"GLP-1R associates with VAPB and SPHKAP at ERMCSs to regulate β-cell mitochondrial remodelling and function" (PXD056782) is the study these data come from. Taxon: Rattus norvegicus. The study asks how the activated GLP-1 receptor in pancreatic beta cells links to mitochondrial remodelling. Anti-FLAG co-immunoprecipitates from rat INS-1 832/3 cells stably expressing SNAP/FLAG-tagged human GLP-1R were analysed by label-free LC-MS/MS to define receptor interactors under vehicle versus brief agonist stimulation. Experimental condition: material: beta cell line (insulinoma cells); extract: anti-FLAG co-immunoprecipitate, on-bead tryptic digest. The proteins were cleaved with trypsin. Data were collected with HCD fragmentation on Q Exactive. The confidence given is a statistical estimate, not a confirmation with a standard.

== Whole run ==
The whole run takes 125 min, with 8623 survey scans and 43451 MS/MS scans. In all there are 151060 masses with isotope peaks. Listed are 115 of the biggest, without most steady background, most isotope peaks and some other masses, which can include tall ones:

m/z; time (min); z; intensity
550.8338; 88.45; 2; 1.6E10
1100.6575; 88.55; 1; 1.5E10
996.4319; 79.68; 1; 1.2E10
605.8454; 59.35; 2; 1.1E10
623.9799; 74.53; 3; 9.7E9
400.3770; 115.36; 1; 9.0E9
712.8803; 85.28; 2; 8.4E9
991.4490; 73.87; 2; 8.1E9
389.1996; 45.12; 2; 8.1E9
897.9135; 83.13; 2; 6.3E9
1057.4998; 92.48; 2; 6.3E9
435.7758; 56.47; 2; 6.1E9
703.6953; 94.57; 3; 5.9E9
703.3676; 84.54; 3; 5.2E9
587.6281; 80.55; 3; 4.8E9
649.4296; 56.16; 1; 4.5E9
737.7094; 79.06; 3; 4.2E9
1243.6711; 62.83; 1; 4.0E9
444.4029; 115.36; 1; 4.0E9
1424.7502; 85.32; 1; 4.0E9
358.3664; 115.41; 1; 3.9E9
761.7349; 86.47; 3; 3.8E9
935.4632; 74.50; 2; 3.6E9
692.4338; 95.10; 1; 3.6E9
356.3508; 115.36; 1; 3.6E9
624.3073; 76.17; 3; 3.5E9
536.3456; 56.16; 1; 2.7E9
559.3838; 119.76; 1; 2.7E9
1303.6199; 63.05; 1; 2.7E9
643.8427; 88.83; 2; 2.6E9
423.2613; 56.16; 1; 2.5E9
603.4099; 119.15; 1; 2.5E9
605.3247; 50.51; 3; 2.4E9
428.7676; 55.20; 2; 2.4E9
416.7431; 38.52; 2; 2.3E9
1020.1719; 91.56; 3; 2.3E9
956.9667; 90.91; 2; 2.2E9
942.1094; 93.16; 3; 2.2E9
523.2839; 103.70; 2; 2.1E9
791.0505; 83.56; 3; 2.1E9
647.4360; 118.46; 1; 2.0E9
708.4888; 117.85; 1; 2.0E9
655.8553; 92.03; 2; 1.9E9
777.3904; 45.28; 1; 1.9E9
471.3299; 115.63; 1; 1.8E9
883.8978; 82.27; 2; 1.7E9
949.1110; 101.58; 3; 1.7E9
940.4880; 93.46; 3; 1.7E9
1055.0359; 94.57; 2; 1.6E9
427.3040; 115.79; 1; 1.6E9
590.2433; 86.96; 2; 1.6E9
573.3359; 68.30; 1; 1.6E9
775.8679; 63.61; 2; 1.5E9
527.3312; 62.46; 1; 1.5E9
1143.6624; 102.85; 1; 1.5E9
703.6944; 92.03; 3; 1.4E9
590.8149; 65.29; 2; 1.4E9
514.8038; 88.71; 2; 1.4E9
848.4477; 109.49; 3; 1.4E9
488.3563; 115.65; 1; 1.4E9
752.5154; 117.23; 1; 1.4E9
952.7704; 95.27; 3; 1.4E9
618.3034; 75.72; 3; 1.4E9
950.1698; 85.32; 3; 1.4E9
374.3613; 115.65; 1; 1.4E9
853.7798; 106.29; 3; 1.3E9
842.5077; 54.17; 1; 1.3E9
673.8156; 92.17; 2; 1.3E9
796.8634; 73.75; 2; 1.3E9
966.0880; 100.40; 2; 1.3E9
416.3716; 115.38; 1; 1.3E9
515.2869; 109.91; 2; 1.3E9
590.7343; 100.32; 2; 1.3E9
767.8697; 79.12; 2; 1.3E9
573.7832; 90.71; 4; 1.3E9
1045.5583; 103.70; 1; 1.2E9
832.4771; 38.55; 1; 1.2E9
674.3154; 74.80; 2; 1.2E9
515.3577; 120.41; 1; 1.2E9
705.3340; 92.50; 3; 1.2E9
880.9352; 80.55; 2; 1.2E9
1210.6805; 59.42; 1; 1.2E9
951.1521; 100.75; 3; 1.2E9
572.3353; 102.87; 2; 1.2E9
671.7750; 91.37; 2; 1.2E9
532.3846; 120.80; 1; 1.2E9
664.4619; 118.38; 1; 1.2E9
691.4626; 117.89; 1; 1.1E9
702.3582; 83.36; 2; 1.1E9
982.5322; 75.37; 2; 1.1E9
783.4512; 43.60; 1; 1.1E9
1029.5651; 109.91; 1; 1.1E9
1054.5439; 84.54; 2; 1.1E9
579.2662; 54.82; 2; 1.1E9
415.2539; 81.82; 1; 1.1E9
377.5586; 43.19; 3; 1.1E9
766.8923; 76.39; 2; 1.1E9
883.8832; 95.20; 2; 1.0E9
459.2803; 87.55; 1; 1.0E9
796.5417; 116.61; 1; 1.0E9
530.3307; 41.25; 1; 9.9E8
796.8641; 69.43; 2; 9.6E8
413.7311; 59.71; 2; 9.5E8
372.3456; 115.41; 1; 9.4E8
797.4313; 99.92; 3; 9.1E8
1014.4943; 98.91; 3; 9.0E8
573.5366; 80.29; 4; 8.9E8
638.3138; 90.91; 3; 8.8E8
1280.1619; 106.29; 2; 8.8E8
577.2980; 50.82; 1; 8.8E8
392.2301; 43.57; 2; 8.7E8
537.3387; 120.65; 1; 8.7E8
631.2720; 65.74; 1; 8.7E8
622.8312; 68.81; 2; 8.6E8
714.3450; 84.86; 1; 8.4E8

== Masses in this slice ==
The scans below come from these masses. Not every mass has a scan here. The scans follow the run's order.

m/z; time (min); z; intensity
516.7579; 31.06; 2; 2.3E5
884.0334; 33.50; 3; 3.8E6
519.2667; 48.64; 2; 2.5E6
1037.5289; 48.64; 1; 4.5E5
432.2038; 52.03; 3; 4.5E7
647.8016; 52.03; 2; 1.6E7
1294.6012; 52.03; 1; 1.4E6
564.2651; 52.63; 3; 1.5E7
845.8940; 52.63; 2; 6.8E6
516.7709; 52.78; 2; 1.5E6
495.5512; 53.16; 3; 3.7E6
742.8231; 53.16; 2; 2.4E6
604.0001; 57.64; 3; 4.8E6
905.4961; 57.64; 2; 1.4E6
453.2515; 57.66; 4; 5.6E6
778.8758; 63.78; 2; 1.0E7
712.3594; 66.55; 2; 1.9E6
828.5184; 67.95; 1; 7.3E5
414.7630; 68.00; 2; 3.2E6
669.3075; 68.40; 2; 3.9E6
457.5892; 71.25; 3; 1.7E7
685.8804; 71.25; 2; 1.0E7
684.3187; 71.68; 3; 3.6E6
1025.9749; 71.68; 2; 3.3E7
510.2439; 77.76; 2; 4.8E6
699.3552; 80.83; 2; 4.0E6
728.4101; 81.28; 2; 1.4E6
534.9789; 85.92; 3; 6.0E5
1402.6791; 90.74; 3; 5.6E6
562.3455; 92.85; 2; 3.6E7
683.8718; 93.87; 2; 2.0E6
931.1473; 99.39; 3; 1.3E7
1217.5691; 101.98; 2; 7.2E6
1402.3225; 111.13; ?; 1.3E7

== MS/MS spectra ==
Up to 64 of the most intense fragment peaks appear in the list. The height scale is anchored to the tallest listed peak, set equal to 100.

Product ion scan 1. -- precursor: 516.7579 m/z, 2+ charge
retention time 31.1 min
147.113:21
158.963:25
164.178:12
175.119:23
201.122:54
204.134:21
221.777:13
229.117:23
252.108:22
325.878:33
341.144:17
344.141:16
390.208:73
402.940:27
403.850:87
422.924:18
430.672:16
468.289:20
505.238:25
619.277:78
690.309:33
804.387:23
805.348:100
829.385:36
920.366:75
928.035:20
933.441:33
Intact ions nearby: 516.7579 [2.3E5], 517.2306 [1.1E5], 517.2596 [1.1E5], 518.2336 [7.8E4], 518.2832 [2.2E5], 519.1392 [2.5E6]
Possible sequences:
1. VEQHVVDGK with a sodium ion in place of a proton (+21.982 Da); the site is not settled - fairly high
Identified fragments:
ion	m/z
y1+	147.113
a2+	201.122
y2+	204.134
b2+	229.117
y3+	341.144
y7+	804.387
b7+	829.385
y8+	933.441

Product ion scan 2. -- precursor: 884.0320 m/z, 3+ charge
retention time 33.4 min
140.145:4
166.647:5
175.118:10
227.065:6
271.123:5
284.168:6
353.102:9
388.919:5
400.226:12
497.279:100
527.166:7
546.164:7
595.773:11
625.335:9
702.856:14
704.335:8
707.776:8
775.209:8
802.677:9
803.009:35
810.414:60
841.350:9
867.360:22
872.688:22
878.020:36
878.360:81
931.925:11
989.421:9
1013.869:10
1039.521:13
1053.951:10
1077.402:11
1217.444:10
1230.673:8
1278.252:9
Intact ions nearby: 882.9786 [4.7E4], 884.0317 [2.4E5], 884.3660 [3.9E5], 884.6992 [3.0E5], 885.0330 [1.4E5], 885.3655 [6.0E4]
Possible sequences:
1. EDGNEEDKENQGDETQGQQPPQR with a sodium ion in place of a proton (+21.982 Da); the site is not settled - low
Identified fragments:
ion	m/z
y1+	175.118
b2-H2O+	227.065
y3+	400.226
y4+	497.279
b5-H2O+	527.166
y10++	595.773
y5+	625.335
y7+	810.414
y15++	867.360
prec-H2O+++	878.020
prec-NH3+++	878.360
y9+	1039.521
b19++	1077.402

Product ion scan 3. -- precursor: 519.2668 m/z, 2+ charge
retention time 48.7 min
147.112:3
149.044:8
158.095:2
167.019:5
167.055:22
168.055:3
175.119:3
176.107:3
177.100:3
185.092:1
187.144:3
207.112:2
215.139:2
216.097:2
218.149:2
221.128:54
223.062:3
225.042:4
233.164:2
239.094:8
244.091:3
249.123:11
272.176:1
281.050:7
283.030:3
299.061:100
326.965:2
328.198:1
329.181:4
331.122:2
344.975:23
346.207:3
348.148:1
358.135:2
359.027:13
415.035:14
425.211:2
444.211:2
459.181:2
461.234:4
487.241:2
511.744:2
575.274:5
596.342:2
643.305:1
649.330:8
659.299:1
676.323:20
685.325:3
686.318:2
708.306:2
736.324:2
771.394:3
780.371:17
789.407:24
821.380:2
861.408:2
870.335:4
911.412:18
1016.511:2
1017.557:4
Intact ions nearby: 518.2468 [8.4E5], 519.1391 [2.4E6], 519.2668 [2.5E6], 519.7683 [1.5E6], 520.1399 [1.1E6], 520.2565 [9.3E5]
Possible sequences:
1. TFLTNDQAK - high
Identified fragments:
ion	m/z
y1+	147.112
y2+	218.149
a2+	221.128
b2+	249.123
y3-H2O+	328.198
y3-NH3+	329.181
int. TND	331.122
y3+	346.207
int. NDQ	358.135
y4-NH3+	444.211
int. TNDQ	459.181
y4+	461.234
y5+	575.274
y6-NH3+	659.299
y6+	676.323
y7-H2O+	771.394
y7+	789.407

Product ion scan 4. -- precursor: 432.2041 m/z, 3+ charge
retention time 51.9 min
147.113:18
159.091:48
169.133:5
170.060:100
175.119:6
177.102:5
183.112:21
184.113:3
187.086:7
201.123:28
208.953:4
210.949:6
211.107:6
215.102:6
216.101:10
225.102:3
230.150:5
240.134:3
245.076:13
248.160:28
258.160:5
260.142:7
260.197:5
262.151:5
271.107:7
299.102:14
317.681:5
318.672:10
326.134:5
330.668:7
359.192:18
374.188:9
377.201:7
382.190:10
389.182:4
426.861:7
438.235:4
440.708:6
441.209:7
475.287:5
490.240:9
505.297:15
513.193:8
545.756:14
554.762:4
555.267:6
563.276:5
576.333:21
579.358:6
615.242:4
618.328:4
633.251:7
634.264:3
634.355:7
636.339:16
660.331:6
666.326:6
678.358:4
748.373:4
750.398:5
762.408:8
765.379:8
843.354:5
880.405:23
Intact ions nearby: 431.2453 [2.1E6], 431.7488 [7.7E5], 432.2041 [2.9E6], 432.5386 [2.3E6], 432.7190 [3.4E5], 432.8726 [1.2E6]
Possible sequences:
1. WEVDEMKETK - high
Identified fragments:
ion	m/z
y1+	147.113
W immonium	159.091
y2-H2O+	230.150
y2+	248.160
y5++	318.672
y3-H2O+	359.192
y6-H2O++	374.188
y3+	377.201
int. EMK	389.182
y7++	440.708
y7++ isotope	441.209
y8++	490.240
y4+	505.297
y9-H2O++	545.756
y9++	554.762
y5-H2O+	618.328
y5+	636.339
y6+	765.379
y7+	880.405

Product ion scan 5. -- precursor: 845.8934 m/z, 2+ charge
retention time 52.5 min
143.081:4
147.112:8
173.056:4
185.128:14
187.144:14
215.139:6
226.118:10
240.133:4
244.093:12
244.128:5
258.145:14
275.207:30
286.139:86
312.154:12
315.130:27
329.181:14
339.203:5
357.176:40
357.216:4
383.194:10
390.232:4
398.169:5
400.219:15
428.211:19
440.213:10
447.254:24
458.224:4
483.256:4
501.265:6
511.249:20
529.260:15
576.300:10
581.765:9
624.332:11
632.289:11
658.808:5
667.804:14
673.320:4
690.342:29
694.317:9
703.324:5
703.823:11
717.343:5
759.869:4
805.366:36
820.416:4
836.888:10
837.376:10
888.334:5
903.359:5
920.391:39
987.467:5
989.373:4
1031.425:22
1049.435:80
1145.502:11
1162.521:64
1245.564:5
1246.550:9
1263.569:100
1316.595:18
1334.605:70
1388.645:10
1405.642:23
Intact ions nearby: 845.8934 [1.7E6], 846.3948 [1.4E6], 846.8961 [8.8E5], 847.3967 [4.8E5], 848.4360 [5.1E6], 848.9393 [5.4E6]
Possible sequences:
1. GDIAATLEDDNEGDKK - high
Identified fragments:
ion	m/z
int. AA	143.081
y1+	147.112
b2+	173.056
int. IA	185.128
int. TL-CO	187.144
int. TL	215.139
int. NE	244.093
int. DK	244.128
a3+	258.145
y2+	275.207
b3+	286.139
a4+	329.181
b4+	357.176
int. IAAT	357.216
y3+	390.232
a5+	400.219
b5+	428.211
y4+	447.254
a6+	501.265
b6-H2O+	511.249
b6+	529.260
y5+	576.300
y10++	581.765
b7-H2O+	624.332
y11++	632.289
y12-H2O++	658.808
y12++	667.804
y6-NH3+	673.320
y6+	690.342
y13-H2O++	694.317
y13++	703.324
y14++	759.869
y7+	805.366
prec-H2O++	836.888
prec-NH3++	837.376
y8-NH3+	903.359
y8+	920.391
y9-H2O+	1031.425
y9+	1049.435
y10-NH3+	1145.502
y10+	1162.521
y11-H2O+	1245.564
y11-NH3+	1246.550
y11+	1263.569
y12-H2O+	1316.595
y12+	1334.605
y13+	1405.642

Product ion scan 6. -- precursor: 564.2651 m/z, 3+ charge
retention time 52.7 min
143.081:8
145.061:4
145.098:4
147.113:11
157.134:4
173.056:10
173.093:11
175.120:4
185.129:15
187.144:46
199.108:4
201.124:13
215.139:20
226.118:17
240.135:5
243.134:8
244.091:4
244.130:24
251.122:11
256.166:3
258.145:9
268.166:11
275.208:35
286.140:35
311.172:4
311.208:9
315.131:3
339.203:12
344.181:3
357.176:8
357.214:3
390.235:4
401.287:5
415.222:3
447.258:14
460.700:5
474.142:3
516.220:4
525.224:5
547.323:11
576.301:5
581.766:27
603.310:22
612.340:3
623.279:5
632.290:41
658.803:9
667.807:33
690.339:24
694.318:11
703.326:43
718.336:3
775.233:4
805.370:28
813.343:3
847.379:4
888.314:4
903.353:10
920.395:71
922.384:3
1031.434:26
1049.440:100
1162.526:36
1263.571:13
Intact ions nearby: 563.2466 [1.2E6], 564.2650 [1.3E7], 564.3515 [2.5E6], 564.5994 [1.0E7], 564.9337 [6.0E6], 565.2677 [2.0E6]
The same neutral mass as scan 5, in a different charge state and at about the same time. The peaks in common include scan 5's y8+, y9+, y10+, y10++, y11+, y11++, y12++ and y13++.
Possible sequences:
1. GDIAATLEDDNEGDKK - high
Identified fragments:
ion	m/z
int. AA	143.081
a2+	145.061
int. AT-CO	145.098
y1+	147.113
int. IA-CO	157.134
b2+	173.056
int. AT	173.093
int. IA	185.129
int. TL-CO	187.144
int. TL	215.139
int. LE	243.134
int. NE	244.091
int. DK	244.130
int. IAA	256.166
a3+	258.145
y2+	275.208
b3+	286.140
int. TLE	344.181
b4+	357.176
int. IAAT	357.214
y3+	390.235
int. ATLE	415.222
y4+	447.258
y8++	460.700
y9-H2O++	516.220
y9++	525.224
y5+	576.301
y10++	581.766
y11-H2O++	623.279
y11++	632.290
y12-H2O++	658.803
y12++	667.807
y6+	690.339
y13-H2O++	694.318
y13++	703.326
y7+	805.370
y8+	920.395
y9-H2O+	1031.434
y9+	1049.440
y10+	1162.526
y11+	1263.571

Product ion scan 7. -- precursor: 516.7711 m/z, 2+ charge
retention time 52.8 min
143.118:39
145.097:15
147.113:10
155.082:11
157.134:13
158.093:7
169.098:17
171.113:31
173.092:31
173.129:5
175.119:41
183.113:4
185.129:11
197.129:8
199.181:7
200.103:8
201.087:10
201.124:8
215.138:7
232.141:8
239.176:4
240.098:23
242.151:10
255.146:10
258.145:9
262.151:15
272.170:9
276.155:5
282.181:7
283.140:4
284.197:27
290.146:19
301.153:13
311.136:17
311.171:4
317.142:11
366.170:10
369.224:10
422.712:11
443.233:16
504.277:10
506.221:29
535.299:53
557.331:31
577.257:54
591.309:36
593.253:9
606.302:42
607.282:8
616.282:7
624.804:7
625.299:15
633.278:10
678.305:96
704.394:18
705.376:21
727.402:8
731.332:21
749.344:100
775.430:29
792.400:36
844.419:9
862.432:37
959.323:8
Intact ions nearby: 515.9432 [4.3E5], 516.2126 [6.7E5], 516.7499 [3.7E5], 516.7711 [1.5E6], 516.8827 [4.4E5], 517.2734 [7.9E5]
Possible sequences:
1. GLLATASEDR - high
Identified fragments:
ion	m/z
a2+	143.118
int. AT-CO	145.097
int. AT-H2O	155.082
int. LA-CO	157.134
y1-NH3+	158.093
b2+	171.113
int. AT	173.092
y1+	175.119
int. LA	185.129
b3+	284.197
y2+	290.146
y7-H2O++	366.170
y8-H2O++	422.712
y4+	506.221
y5+	577.257
y6+	678.305
y7-H2O+	731.332
y7+	749.344
y8-H2O+	844.419
y8+	862.432

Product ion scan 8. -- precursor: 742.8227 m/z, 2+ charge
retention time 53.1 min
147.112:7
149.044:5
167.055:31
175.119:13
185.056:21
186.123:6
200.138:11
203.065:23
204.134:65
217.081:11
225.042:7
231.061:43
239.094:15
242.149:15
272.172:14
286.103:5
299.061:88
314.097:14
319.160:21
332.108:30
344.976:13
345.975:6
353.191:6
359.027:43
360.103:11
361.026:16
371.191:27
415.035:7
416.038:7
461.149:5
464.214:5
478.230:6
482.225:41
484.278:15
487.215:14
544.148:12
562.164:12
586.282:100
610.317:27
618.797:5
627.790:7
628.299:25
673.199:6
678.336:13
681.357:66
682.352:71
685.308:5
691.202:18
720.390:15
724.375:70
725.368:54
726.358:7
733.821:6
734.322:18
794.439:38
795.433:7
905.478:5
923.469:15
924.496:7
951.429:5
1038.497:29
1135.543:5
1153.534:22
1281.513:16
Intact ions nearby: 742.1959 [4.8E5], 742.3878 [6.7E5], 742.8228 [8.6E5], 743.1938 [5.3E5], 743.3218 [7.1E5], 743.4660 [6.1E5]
Possible sequences:
1. DDTDDEIAKYDGK - high
Identified fragments:
ion	m/z
y1+	147.112
y2-H2O+	186.123
int. AK	200.138
a2+	203.065
y2+	204.134
int. DT	217.081
b2+	231.061
b3-H2O+	314.097
y3+	319.160
b3+	332.108
int. DDE	360.103
int. TDDE	461.149
y4-H2O+	464.214
int. AKYD	478.230
y4+	482.225
b5-H2O+	544.148
b5+	562.164
y5+	610.317
y11-H2O++	618.797
y11++	627.790
b6-H2O+	673.199
y6+	681.357
y12++	685.308
b6+	691.202
prec-H2O++	733.821
y7+	794.439
y8-H2O+	905.478
y8+	923.469
y9+	1038.497
y10+	1153.534
b11+	1281.513

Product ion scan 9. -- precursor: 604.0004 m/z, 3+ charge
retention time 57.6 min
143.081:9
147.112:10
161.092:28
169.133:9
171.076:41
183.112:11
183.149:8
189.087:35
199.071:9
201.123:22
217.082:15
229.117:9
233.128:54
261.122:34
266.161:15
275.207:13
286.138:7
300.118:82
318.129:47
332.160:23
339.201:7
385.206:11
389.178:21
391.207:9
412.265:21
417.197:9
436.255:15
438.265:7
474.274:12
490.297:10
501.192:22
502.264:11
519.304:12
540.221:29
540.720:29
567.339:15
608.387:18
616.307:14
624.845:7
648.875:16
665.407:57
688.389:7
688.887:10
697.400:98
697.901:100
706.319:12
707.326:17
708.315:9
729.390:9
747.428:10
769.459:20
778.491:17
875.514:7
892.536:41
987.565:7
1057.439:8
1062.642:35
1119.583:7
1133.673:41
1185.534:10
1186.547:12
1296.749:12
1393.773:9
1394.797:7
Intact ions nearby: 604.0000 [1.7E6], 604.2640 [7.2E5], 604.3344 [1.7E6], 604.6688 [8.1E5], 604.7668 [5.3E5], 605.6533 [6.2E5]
Possible sequences:
1. TSEVPYAGINIGPVHKK - high
Identified fragments:
ion	m/z
y1+	147.112
a2+	161.092
b2-H2O+	171.076
b2+	189.087
int. SE-H2O	199.071
int. EV-CO	201.123
int. SE	217.082
int. EV	229.117
int. PY-CO	233.128
int. PY	261.122
int. HK	266.161
y2+	275.207
b3-H2O+	300.118
b3+	318.129
int. PYA	332.160
int. PYAG	389.178
int. GPVH	391.207
y3+	412.265
b4+	417.197
int. PYAGI	502.264
y11++	567.339
y5+	608.387
int. PYAGIN	616.307
y12++	648.875
y6+	665.407
y13-NH3++	688.887
y13++	697.400
y13++ isotope	697.901
y7+	778.491
y8-NH3+	875.514
y8+	892.536
y10+	1062.642
y11+	1133.673
y12+	1296.749

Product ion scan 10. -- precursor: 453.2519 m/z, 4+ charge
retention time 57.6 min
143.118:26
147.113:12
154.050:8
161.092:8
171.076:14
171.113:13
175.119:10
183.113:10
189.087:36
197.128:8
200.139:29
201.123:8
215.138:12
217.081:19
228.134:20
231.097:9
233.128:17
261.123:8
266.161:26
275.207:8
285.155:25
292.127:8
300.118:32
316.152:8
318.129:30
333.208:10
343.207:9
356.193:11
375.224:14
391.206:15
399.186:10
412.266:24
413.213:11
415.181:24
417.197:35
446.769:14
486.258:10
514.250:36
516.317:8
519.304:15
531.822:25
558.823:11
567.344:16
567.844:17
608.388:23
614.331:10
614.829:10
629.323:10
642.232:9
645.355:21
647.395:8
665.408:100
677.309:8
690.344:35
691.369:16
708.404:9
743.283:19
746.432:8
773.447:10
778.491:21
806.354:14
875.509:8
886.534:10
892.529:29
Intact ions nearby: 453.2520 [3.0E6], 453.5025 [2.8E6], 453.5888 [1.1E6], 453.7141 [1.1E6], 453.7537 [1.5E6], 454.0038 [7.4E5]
The same neutral mass as scan 9, in a different charge state and at about the same time. The peaks in common include scan 9's y1+, y2+, y3+, y5+, y6+, y7+, y8+ and y11++.
Possible sequences:
1. TSEVPYAGINIGPVHKK - high
Identified fragments:
ion	m/z
int. GI-CO	143.118
y1+	147.113
a2+	161.092
b2-H2O+	171.076
int. GI	171.113
b2+	189.087
int. VP	197.128
int. IN-CO	200.139
int. SE	217.081
int. IN	228.134
int. PY-CO	233.128
int. PY	261.123
int. HK	266.161
y2+	275.207
int. GIN	285.155
int. YAG	292.127
b3-H2O+	300.118
int. SEV	316.152
b3+	318.129
y6++	333.208
int. AGIN	356.193
int. GPVH	391.206
b4-H2O+	399.186
y3+	412.266
b4+	417.197
y8++	446.769
a5+	486.258
b5+	514.250
y10++	531.822
y11++	567.344
y11++ isotope	567.844
y5+	608.388
y6+	665.408
b6+	677.309
y7+	778.491
y8-NH3+	875.509
y8+	892.529

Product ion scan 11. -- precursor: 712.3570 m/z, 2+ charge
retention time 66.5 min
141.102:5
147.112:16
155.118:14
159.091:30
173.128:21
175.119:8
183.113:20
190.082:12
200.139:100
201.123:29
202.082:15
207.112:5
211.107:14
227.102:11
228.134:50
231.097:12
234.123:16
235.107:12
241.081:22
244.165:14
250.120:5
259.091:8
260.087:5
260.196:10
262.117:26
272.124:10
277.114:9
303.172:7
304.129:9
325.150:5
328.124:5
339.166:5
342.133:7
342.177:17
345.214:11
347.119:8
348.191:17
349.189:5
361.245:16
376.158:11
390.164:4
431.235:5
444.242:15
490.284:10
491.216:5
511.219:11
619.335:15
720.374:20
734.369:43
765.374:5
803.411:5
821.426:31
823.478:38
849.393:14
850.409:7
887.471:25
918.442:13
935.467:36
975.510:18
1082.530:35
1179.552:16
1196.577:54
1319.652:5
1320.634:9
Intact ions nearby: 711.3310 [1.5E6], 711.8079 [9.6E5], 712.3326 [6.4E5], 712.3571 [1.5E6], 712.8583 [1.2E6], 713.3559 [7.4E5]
Possible sequences:
1. NLNFNTTEETLK - high
Identified fragments:
ion	m/z
y1+	147.112
a2+	200.139
b2-NH3+	211.107
b2+	228.134
int. TE	231.097
int. NF-CO	234.123
int. EE-H2O	241.081
int. EE	259.091
y2+	260.196
int. NF	262.117
b3-NH3+	325.150
b3+	342.177
y3+	361.245
int. NFN	376.158
y4+	490.284
y5+	619.335
y6+	720.374
y7-H2O+	803.411
y7+	821.426
y8-NH3+	918.442
y8+	935.467
y9+	1082.530
y10-NH3+	1179.552
y10+	1196.577

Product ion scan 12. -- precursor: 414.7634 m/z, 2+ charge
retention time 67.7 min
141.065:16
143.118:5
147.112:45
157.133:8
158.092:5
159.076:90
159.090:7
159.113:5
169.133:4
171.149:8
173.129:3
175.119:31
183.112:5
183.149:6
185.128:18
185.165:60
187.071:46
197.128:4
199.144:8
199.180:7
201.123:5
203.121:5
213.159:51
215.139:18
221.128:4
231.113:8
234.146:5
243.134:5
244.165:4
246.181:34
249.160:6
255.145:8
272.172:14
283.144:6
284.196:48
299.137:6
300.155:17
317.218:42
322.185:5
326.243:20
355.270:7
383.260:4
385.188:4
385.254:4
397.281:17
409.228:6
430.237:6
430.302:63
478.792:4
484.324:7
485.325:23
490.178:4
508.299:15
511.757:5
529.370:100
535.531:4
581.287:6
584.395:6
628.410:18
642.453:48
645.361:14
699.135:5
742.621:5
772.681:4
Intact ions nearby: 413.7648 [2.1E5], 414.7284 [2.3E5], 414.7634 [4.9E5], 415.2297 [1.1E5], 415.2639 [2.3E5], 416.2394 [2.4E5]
Possible sequences:
1. DAIVLAVK - high
Identified fragments:
ion	m/z
y1+	147.112
int. AI-CO	157.133
a2+	159.076
int. AI	185.128
int. IV-CO	185.165
b2+	187.071
int. IV	213.159
y2+	246.181
int. AIV	284.196
b3+	300.155
y3+	317.218
int. IVL	326.243
int. AIVL	397.281
y4+	430.302
y5+	529.370
y6+	642.453

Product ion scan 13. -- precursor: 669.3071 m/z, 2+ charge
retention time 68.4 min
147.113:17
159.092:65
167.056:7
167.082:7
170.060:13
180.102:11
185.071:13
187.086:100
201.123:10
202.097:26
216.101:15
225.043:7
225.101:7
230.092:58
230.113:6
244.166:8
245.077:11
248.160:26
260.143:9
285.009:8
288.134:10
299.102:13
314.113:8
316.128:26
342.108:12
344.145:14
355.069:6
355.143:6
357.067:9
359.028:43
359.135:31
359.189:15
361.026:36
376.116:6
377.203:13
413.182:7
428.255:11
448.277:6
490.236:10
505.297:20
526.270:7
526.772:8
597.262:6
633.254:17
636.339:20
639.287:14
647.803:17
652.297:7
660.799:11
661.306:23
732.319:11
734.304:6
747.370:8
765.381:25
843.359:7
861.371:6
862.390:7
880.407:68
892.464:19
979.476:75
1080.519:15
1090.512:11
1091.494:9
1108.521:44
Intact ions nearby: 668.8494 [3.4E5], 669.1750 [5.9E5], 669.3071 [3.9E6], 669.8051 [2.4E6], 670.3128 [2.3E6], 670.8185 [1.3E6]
Relative to scan 4, the neutral mass is about 43.01 Da heavier. Shared peaks include that scan's y1+, y2+, y3+, y4+, y5+, y6+, y7+ and y8++.
Possible sequences:
1. [Carbamyl]-WEVDEMKETK - medium
Identified fragments:
ion	m/z
y1+	147.113
W immonium	159.092
a1+	202.097
b1+	230.092
int. DE	245.077
y2+	248.160
int. MK	260.143
int. EVD	344.145
b2+	359.135
y3-H2O+	359.189
int. DEM	376.116
y3+	377.203
y8++	490.236
y4+	505.297
y5+	636.339
prec-NH3++	660.799
y6-H2O+	747.370
y6+	765.381
y7-H2O+	862.390
y7+	880.407
y8+	979.476
y9-H2O+	1090.512
y9-NH3+	1091.494
y9+	1108.521

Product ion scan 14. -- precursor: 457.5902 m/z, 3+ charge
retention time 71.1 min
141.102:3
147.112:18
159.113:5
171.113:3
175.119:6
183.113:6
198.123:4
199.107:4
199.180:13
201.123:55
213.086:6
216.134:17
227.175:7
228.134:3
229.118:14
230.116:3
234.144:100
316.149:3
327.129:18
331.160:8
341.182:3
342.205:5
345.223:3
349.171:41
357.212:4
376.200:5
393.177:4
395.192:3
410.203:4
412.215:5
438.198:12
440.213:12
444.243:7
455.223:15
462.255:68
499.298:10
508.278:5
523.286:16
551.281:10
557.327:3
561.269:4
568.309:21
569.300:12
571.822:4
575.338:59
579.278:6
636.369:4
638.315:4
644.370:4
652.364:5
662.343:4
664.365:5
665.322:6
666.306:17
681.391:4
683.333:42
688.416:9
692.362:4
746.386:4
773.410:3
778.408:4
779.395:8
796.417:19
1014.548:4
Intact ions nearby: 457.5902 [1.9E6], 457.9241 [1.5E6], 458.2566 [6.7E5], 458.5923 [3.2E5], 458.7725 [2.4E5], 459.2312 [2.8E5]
Possible sequences:
1. DIKPDNLLLDSK - high
Identified fragments:
ion	m/z
y1+	147.112
int. LL-CO	199.180
a2+	201.123
int. PD	213.086
y2-H2O+	216.134
int. LL	227.175
int. NL	228.134
b2+	229.118
y2+	234.144
int. LDS	316.149
int. PDN	327.129
y3-H2O+	331.160
int. KPD	341.182
y3+	349.171
b3+	357.212
int. PDNL	440.213
y4-H2O+	444.243
int. KPDN	455.223
y4+	462.255
b5-H2O+	551.281
y5-H2O+	557.327
y10++	571.822
y5+	575.338
b6-H2O+	665.322
b6-NH3+	666.306
b6+	683.333
y6+	688.416
b7-H2O+	778.408
b7-NH3+	779.395
b7+	796.417
y9+	1014.548

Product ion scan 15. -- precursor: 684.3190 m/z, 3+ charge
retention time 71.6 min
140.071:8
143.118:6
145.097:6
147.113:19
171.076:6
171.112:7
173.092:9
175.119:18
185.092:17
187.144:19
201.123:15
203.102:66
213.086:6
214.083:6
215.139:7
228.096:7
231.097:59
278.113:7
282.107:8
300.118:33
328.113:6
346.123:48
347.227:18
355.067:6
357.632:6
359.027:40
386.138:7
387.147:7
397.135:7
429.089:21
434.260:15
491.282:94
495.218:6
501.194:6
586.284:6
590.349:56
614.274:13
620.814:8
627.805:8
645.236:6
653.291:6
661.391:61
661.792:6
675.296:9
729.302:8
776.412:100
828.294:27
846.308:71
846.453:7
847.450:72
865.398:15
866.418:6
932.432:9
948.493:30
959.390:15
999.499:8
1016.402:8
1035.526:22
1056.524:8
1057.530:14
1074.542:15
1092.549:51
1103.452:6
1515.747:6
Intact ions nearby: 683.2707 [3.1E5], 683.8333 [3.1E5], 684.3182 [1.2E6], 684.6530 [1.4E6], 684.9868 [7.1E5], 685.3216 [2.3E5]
Possible sequences:
1. TEDPSDSGGLGSTADAVGSSLK - high
Identified fragments:
ion	m/z
int. GL-CO	143.118
int. TA-CO	145.097
y1+	147.113
int. GL	171.112
int. TA	173.092
int. PS	185.092
int. SL	201.123
a2+	203.102
b2-H2O+	213.086
b2+	231.097
int. DPS-H2O	282.107
int. DPS	300.118
b3-H2O+	328.113
b3+	346.123
y3+	347.227
int. PSDS	387.147
y4+	434.260
y5+	491.282
int. PSDSGG	501.194
y6+	590.349
b6+	645.236
y7+	661.391
y8+	776.412
b9-H2O+	828.294
b9+	846.308
y9+	847.450
y10+	948.493
b10+	959.390
b11+	1016.402
y11+	1035.526
y12-H2O+	1074.542
y12+	1092.549
b12+	1103.452

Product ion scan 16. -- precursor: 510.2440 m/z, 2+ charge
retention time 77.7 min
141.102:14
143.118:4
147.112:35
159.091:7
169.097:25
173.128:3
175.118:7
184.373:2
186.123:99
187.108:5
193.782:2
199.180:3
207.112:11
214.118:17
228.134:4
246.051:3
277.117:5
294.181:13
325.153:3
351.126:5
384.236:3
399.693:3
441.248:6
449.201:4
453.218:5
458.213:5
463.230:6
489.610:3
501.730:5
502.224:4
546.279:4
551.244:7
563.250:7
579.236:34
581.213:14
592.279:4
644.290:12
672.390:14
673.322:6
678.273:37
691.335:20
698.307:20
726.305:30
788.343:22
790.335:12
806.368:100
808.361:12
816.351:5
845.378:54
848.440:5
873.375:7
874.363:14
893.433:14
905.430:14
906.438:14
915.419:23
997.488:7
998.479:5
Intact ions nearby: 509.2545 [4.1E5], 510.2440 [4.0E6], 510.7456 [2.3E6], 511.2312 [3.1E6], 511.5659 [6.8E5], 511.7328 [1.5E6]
Possible sequences:
1. NVDVEFFK plus a sodium ion in place of a proton (+21.982 Da), site not determined - fairly high
Identified fragments:
ion	m/z
y1+	147.112
a2+	186.123
b2+	214.118
y2+	294.181
y3+	441.248
y7++	453.218
prec-NH3++	501.730
a5+	551.244
b5+	579.236
y5+	691.335
a6+	698.307
b6+	726.305
y6+	806.368
a7+	845.378
b7+	873.375
y7+	905.430
y7+ isotope	906.438

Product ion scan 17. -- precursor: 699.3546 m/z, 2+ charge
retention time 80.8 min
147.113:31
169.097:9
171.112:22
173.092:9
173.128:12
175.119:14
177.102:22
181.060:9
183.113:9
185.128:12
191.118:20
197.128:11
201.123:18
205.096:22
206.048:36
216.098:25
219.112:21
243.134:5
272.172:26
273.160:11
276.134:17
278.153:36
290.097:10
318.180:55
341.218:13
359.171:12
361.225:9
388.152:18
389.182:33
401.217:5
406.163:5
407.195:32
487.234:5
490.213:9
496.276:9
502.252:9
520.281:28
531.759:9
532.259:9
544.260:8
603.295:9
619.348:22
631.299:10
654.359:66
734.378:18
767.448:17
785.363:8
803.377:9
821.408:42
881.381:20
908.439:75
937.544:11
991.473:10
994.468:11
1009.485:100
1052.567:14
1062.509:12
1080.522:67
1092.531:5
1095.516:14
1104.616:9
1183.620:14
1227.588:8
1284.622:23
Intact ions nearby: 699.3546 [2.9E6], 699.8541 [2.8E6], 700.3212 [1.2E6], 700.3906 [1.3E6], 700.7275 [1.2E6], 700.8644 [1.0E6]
Possible sequences:
1. LGFATSSDVIEMK - high
Identified fragments:
ion	m/z
y1+	147.113
b2+	171.112
int. AT	173.092
int. GF-CO	177.102
int. FA-CO	191.118
int. GF	205.096
int. FA	219.112
int. IE	243.134
int. GFA	276.134
y2+	278.153
int. SSD	290.097
b3+	318.180
y3-H2O+	389.182
y3+	407.195
y4+	520.281
y10-H2O++	531.759
y10-H2O++ isotope	532.259
y5+	619.348
y6+	734.378
y7+	821.408
y8+	908.439
y9-H2O+	991.473
y9+	1009.485
y10-H2O+	1062.509
y10+	1080.522
y11+	1227.588
y12+	1284.622
Likely interfering peptide: SQMDGLIPGVEPR, charge 2, m/z 699.86; its peaks: y1+ 175.119, b2+ 216.098, y2+ 272.172, y3+ 401.217, y6+ 654.359, y9+ 937.544, y10+ 1052.567, y11+ 1183.620

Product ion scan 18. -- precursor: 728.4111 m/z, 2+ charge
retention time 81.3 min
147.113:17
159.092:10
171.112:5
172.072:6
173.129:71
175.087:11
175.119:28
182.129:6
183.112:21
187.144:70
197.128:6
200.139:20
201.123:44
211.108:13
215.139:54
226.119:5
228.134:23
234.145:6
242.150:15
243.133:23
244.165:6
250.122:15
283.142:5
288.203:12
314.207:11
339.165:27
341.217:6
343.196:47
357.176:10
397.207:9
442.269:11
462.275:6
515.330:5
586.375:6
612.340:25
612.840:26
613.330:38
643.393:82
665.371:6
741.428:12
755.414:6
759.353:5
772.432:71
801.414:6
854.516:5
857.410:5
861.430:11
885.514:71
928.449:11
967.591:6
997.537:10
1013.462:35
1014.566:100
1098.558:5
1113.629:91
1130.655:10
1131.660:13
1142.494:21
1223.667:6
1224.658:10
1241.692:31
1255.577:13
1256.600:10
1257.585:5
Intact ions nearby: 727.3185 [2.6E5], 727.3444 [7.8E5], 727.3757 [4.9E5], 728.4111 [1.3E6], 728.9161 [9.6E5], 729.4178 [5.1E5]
Possible sequences:
1. TLQVELEGAQVLR - high
Identified fragments:
ion	m/z
y1+	175.119
a2+	187.144
b2-H2O+	197.128
b2+	215.139
int. LQ	242.150
int. EL	243.133
y2+	288.203
int. LQV	341.217
b3+	343.196
b4+	442.269
y4+	515.330
y5+	586.375
y11-H2O++	612.340
y11-NH3++	612.840
y6+	643.393
y7-NH3+	755.414
y7+	772.432
y8+	885.514
y9-NH3+	997.537
y9+	1014.566
y10+	1113.629
y11-H2O+	1223.667
y11-NH3+	1224.658
y11+	1241.692
Likely interfering peptide: VAGEGLAVDYAFSR, charge 2, m/z 727.87; its peaks: b2+ 171.112, b3+ 228.134, b4+ 357.176, y7+ 857.410, y8+ 928.449, y10+ 1098.558

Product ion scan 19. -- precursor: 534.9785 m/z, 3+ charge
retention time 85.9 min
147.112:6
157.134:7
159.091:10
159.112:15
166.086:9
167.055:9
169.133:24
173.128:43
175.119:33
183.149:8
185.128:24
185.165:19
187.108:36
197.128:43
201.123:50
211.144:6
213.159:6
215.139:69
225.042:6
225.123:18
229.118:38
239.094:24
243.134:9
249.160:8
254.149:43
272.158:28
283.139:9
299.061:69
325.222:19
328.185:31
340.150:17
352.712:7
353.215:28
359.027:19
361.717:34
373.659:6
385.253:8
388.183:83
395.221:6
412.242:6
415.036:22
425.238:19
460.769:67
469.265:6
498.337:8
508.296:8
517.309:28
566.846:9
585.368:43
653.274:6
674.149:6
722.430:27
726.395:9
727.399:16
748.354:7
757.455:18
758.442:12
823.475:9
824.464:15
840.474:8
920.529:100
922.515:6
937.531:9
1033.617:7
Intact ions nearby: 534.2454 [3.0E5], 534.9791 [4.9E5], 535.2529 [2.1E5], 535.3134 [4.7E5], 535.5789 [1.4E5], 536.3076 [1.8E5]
Possible sequences:
1. EIDIVLPTHSIIPR - high
Identified fragments:
ion	m/z
y1+	175.119
a2+	215.139
b2-H2O+	225.123
b2+	243.134
int. DIV	328.185
b3-H2O+	340.150
y6-H2O++	352.712
y6++	361.717
y3+	385.253
y7++	412.242
y8++	460.769
y4+	498.337
y9++	517.309
y10++	566.846
y5+	585.368
y6+	722.430
y7+	823.475
y8+	920.529
y9+	1033.617

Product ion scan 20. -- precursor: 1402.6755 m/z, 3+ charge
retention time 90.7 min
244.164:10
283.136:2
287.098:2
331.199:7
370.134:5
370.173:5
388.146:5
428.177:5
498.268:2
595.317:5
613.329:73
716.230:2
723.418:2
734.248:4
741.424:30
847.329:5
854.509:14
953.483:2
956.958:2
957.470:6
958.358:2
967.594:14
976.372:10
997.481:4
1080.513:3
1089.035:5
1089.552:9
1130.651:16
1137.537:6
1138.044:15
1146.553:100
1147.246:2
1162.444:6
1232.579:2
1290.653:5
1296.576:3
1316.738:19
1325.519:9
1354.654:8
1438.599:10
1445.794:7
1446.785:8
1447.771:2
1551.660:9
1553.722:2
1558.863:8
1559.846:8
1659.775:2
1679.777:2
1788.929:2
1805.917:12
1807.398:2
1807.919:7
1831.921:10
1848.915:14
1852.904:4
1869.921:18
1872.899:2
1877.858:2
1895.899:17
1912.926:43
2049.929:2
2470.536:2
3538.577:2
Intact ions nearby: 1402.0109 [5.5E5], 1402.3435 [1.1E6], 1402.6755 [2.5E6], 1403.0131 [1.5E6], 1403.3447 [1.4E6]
Possible sequences: not identified

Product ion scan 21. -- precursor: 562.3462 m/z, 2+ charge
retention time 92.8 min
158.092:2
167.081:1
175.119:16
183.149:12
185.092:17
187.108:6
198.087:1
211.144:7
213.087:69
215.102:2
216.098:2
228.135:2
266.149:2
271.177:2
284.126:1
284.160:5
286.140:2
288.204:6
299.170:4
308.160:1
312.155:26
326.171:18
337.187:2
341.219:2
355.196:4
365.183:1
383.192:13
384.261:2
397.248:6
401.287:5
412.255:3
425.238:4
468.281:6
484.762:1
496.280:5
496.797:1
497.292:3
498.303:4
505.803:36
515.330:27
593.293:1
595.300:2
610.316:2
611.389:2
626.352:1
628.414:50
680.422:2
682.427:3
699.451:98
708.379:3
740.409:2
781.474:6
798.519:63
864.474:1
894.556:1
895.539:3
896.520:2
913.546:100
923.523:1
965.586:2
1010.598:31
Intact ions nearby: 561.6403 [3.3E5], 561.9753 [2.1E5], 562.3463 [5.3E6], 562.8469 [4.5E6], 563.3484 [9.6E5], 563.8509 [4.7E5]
Possible sequences:
1. LPDVALNLLR - high
Identified fragments:
ion	m/z
y1-NH3+	158.092
y1+	175.119
a2+	183.149
int. PD-CO	185.092
int. DV-CO	187.108
b2+	211.144
int. PD	213.087
int. DV	215.102
int. LN	228.135
y2-NH3+	271.177
int. DVA	286.140
y2+	288.204
int. ALN	299.170
b3-H2O+	308.160
int. PDV	312.155
b3+	326.171
int. LNL	341.219
int. PDVA	383.192
y3-NH3+	384.261
y3+	401.287
int. ALNL	412.255
b4+	425.238
a5+	468.281
b5+	496.280
y9-H2O++	496.797
y9-NH3++	497.292
y4-NH3+	498.303
y9++	505.803
y4+	515.330
int. PDVALN	610.316
y5-NH3+	611.389
y5+	628.414
y6-NH3+	682.427
y6+	699.451
y7+	798.519
y8-H2O+	895.539
y8-NH3+	896.520
y8+	913.546
y9+	1010.598

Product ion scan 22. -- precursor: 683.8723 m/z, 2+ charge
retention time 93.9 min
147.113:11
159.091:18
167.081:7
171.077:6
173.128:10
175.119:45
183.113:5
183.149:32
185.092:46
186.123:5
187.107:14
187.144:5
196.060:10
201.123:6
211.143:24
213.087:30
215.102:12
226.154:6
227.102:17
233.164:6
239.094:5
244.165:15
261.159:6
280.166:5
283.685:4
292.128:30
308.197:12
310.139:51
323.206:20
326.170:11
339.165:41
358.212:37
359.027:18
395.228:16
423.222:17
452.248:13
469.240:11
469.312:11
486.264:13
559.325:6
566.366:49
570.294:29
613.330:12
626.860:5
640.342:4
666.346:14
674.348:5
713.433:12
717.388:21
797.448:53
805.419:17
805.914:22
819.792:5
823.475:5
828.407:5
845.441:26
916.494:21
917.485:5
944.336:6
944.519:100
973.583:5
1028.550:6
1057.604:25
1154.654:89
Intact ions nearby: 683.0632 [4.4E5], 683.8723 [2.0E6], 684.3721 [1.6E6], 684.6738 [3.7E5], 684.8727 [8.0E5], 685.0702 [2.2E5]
Possible sequences:
1. DPPIFIPTPVDR - high
Identified fragments:
ion	m/z
y1+	175.119
int. PI-CO	183.149
a2+	185.092
int. VD-CO	187.107
int. PI	211.143
b2+	213.087
int. VD	215.102
int. IF-CO	233.164
int. IF	261.159
b3-H2O+	292.128
int. PPI	308.197
b3+	310.139
int. PIF	358.212
a4+	395.228
b4+	423.222
y4-NH3+	469.240
y4+	486.264
b5+	570.294
y7+	797.448
y8+	944.519
y9+	1057.604
y10+	1154.654

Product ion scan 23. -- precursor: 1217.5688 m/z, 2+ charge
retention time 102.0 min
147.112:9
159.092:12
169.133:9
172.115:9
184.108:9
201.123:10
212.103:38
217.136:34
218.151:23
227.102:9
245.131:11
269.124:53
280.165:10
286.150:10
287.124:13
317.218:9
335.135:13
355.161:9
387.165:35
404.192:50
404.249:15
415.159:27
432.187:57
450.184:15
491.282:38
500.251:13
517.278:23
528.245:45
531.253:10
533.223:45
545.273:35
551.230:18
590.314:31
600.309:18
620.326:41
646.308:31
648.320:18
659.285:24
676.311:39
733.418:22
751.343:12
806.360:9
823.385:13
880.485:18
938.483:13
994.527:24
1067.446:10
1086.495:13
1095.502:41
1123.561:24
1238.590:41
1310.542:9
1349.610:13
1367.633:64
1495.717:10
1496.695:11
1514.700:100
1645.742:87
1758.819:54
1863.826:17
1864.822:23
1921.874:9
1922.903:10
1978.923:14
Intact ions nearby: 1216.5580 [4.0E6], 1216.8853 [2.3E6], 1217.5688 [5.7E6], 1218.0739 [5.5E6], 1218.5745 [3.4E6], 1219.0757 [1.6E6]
Possible sequences:
1. MIPNGYLMFEDENFIESSVAK - high
Identified fragments:
ion	m/z
y1+	147.112
int. PN-CO	184.108
y2-NH3+	201.123
int. PN	212.103
a2+	217.136
y2+	218.151
b2+	245.131
int. PNG	269.124
y3+	317.218
int. NGY	335.135
y4+	404.249
int. PNGY	432.187
y5+	491.282
int. PNGYL	545.273
y6+	620.326
a6+	648.320
b6-NH3+	659.285
b6+	676.311
y7+	733.418
y14++	823.385
y8+	880.485
y9+	994.527
y19-H2O++	1086.495
y19++	1095.502
y10+	1123.561
y11+	1238.590
y12-H2O+	1349.610
y12+	1367.633
y13-H2O+	1496.695
y13+	1514.700
y14+	1645.742
y15+	1758.819
y16+	1921.874
y17+	1978.923

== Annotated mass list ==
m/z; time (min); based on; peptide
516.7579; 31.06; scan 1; VEQHVVDGK + a sodium ion in place of a proton (+21.982 Da) (site open)
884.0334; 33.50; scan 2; EDGNEEDKENQGDETQGQQPPQR plus a sodium ion in place of a proton (+21.982 Da), site not determined (only a guess)
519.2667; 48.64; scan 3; TFLTNDQAK
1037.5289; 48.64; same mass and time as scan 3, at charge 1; TFLTNDQAK
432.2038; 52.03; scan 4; WEVDEMKETK
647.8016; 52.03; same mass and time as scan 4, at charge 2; WEVDEMKETK
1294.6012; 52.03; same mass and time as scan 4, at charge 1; WEVDEMKETK
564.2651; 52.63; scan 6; GDIAATLEDDNEGDKK
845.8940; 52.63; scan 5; GDIAATLEDDNEGDKK
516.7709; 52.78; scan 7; GLLATASEDR
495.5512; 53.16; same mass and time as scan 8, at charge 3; DDTDDEIAKYDGK
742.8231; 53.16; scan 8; DDTDDEIAKYDGK
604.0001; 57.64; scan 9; TSEVPYAGINIGPVHKK
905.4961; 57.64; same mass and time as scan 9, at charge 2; TSEVPYAGINIGPVHKK
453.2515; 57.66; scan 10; TSEVPYAGINIGPVHKK
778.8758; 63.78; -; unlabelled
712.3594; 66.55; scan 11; NLNFNTTEETLK
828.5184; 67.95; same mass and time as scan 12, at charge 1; DAIVLAVK
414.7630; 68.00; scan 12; DAIVLAVK
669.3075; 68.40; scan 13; [Carbamyl]-WEVDEMKETK (uncertain)
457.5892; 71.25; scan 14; DIKPDNLLLDSK
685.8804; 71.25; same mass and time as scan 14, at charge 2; DIKPDNLLLDSK
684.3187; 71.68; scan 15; TEDPSDSGGLGSTADAVGSSLK
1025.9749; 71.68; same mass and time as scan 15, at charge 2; TEDPSDSGGLGSTADAVGSSLK
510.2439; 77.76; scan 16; NVDVEFFK and a sodium ion in place of a proton (+21.982 Da), position not fixed by the fragments
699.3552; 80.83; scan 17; LGFATSSDVIEMK
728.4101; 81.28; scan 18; TLQVELEGAQVLR
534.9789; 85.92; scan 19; EIDIVLPTHSIIPR
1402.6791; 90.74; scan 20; unlabelled
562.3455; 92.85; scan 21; LPDVALNLLR
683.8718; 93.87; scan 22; DPPIFIPTPVDR
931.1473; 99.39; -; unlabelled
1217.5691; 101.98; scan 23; MIPNGYLMFEDENFIESSVAK
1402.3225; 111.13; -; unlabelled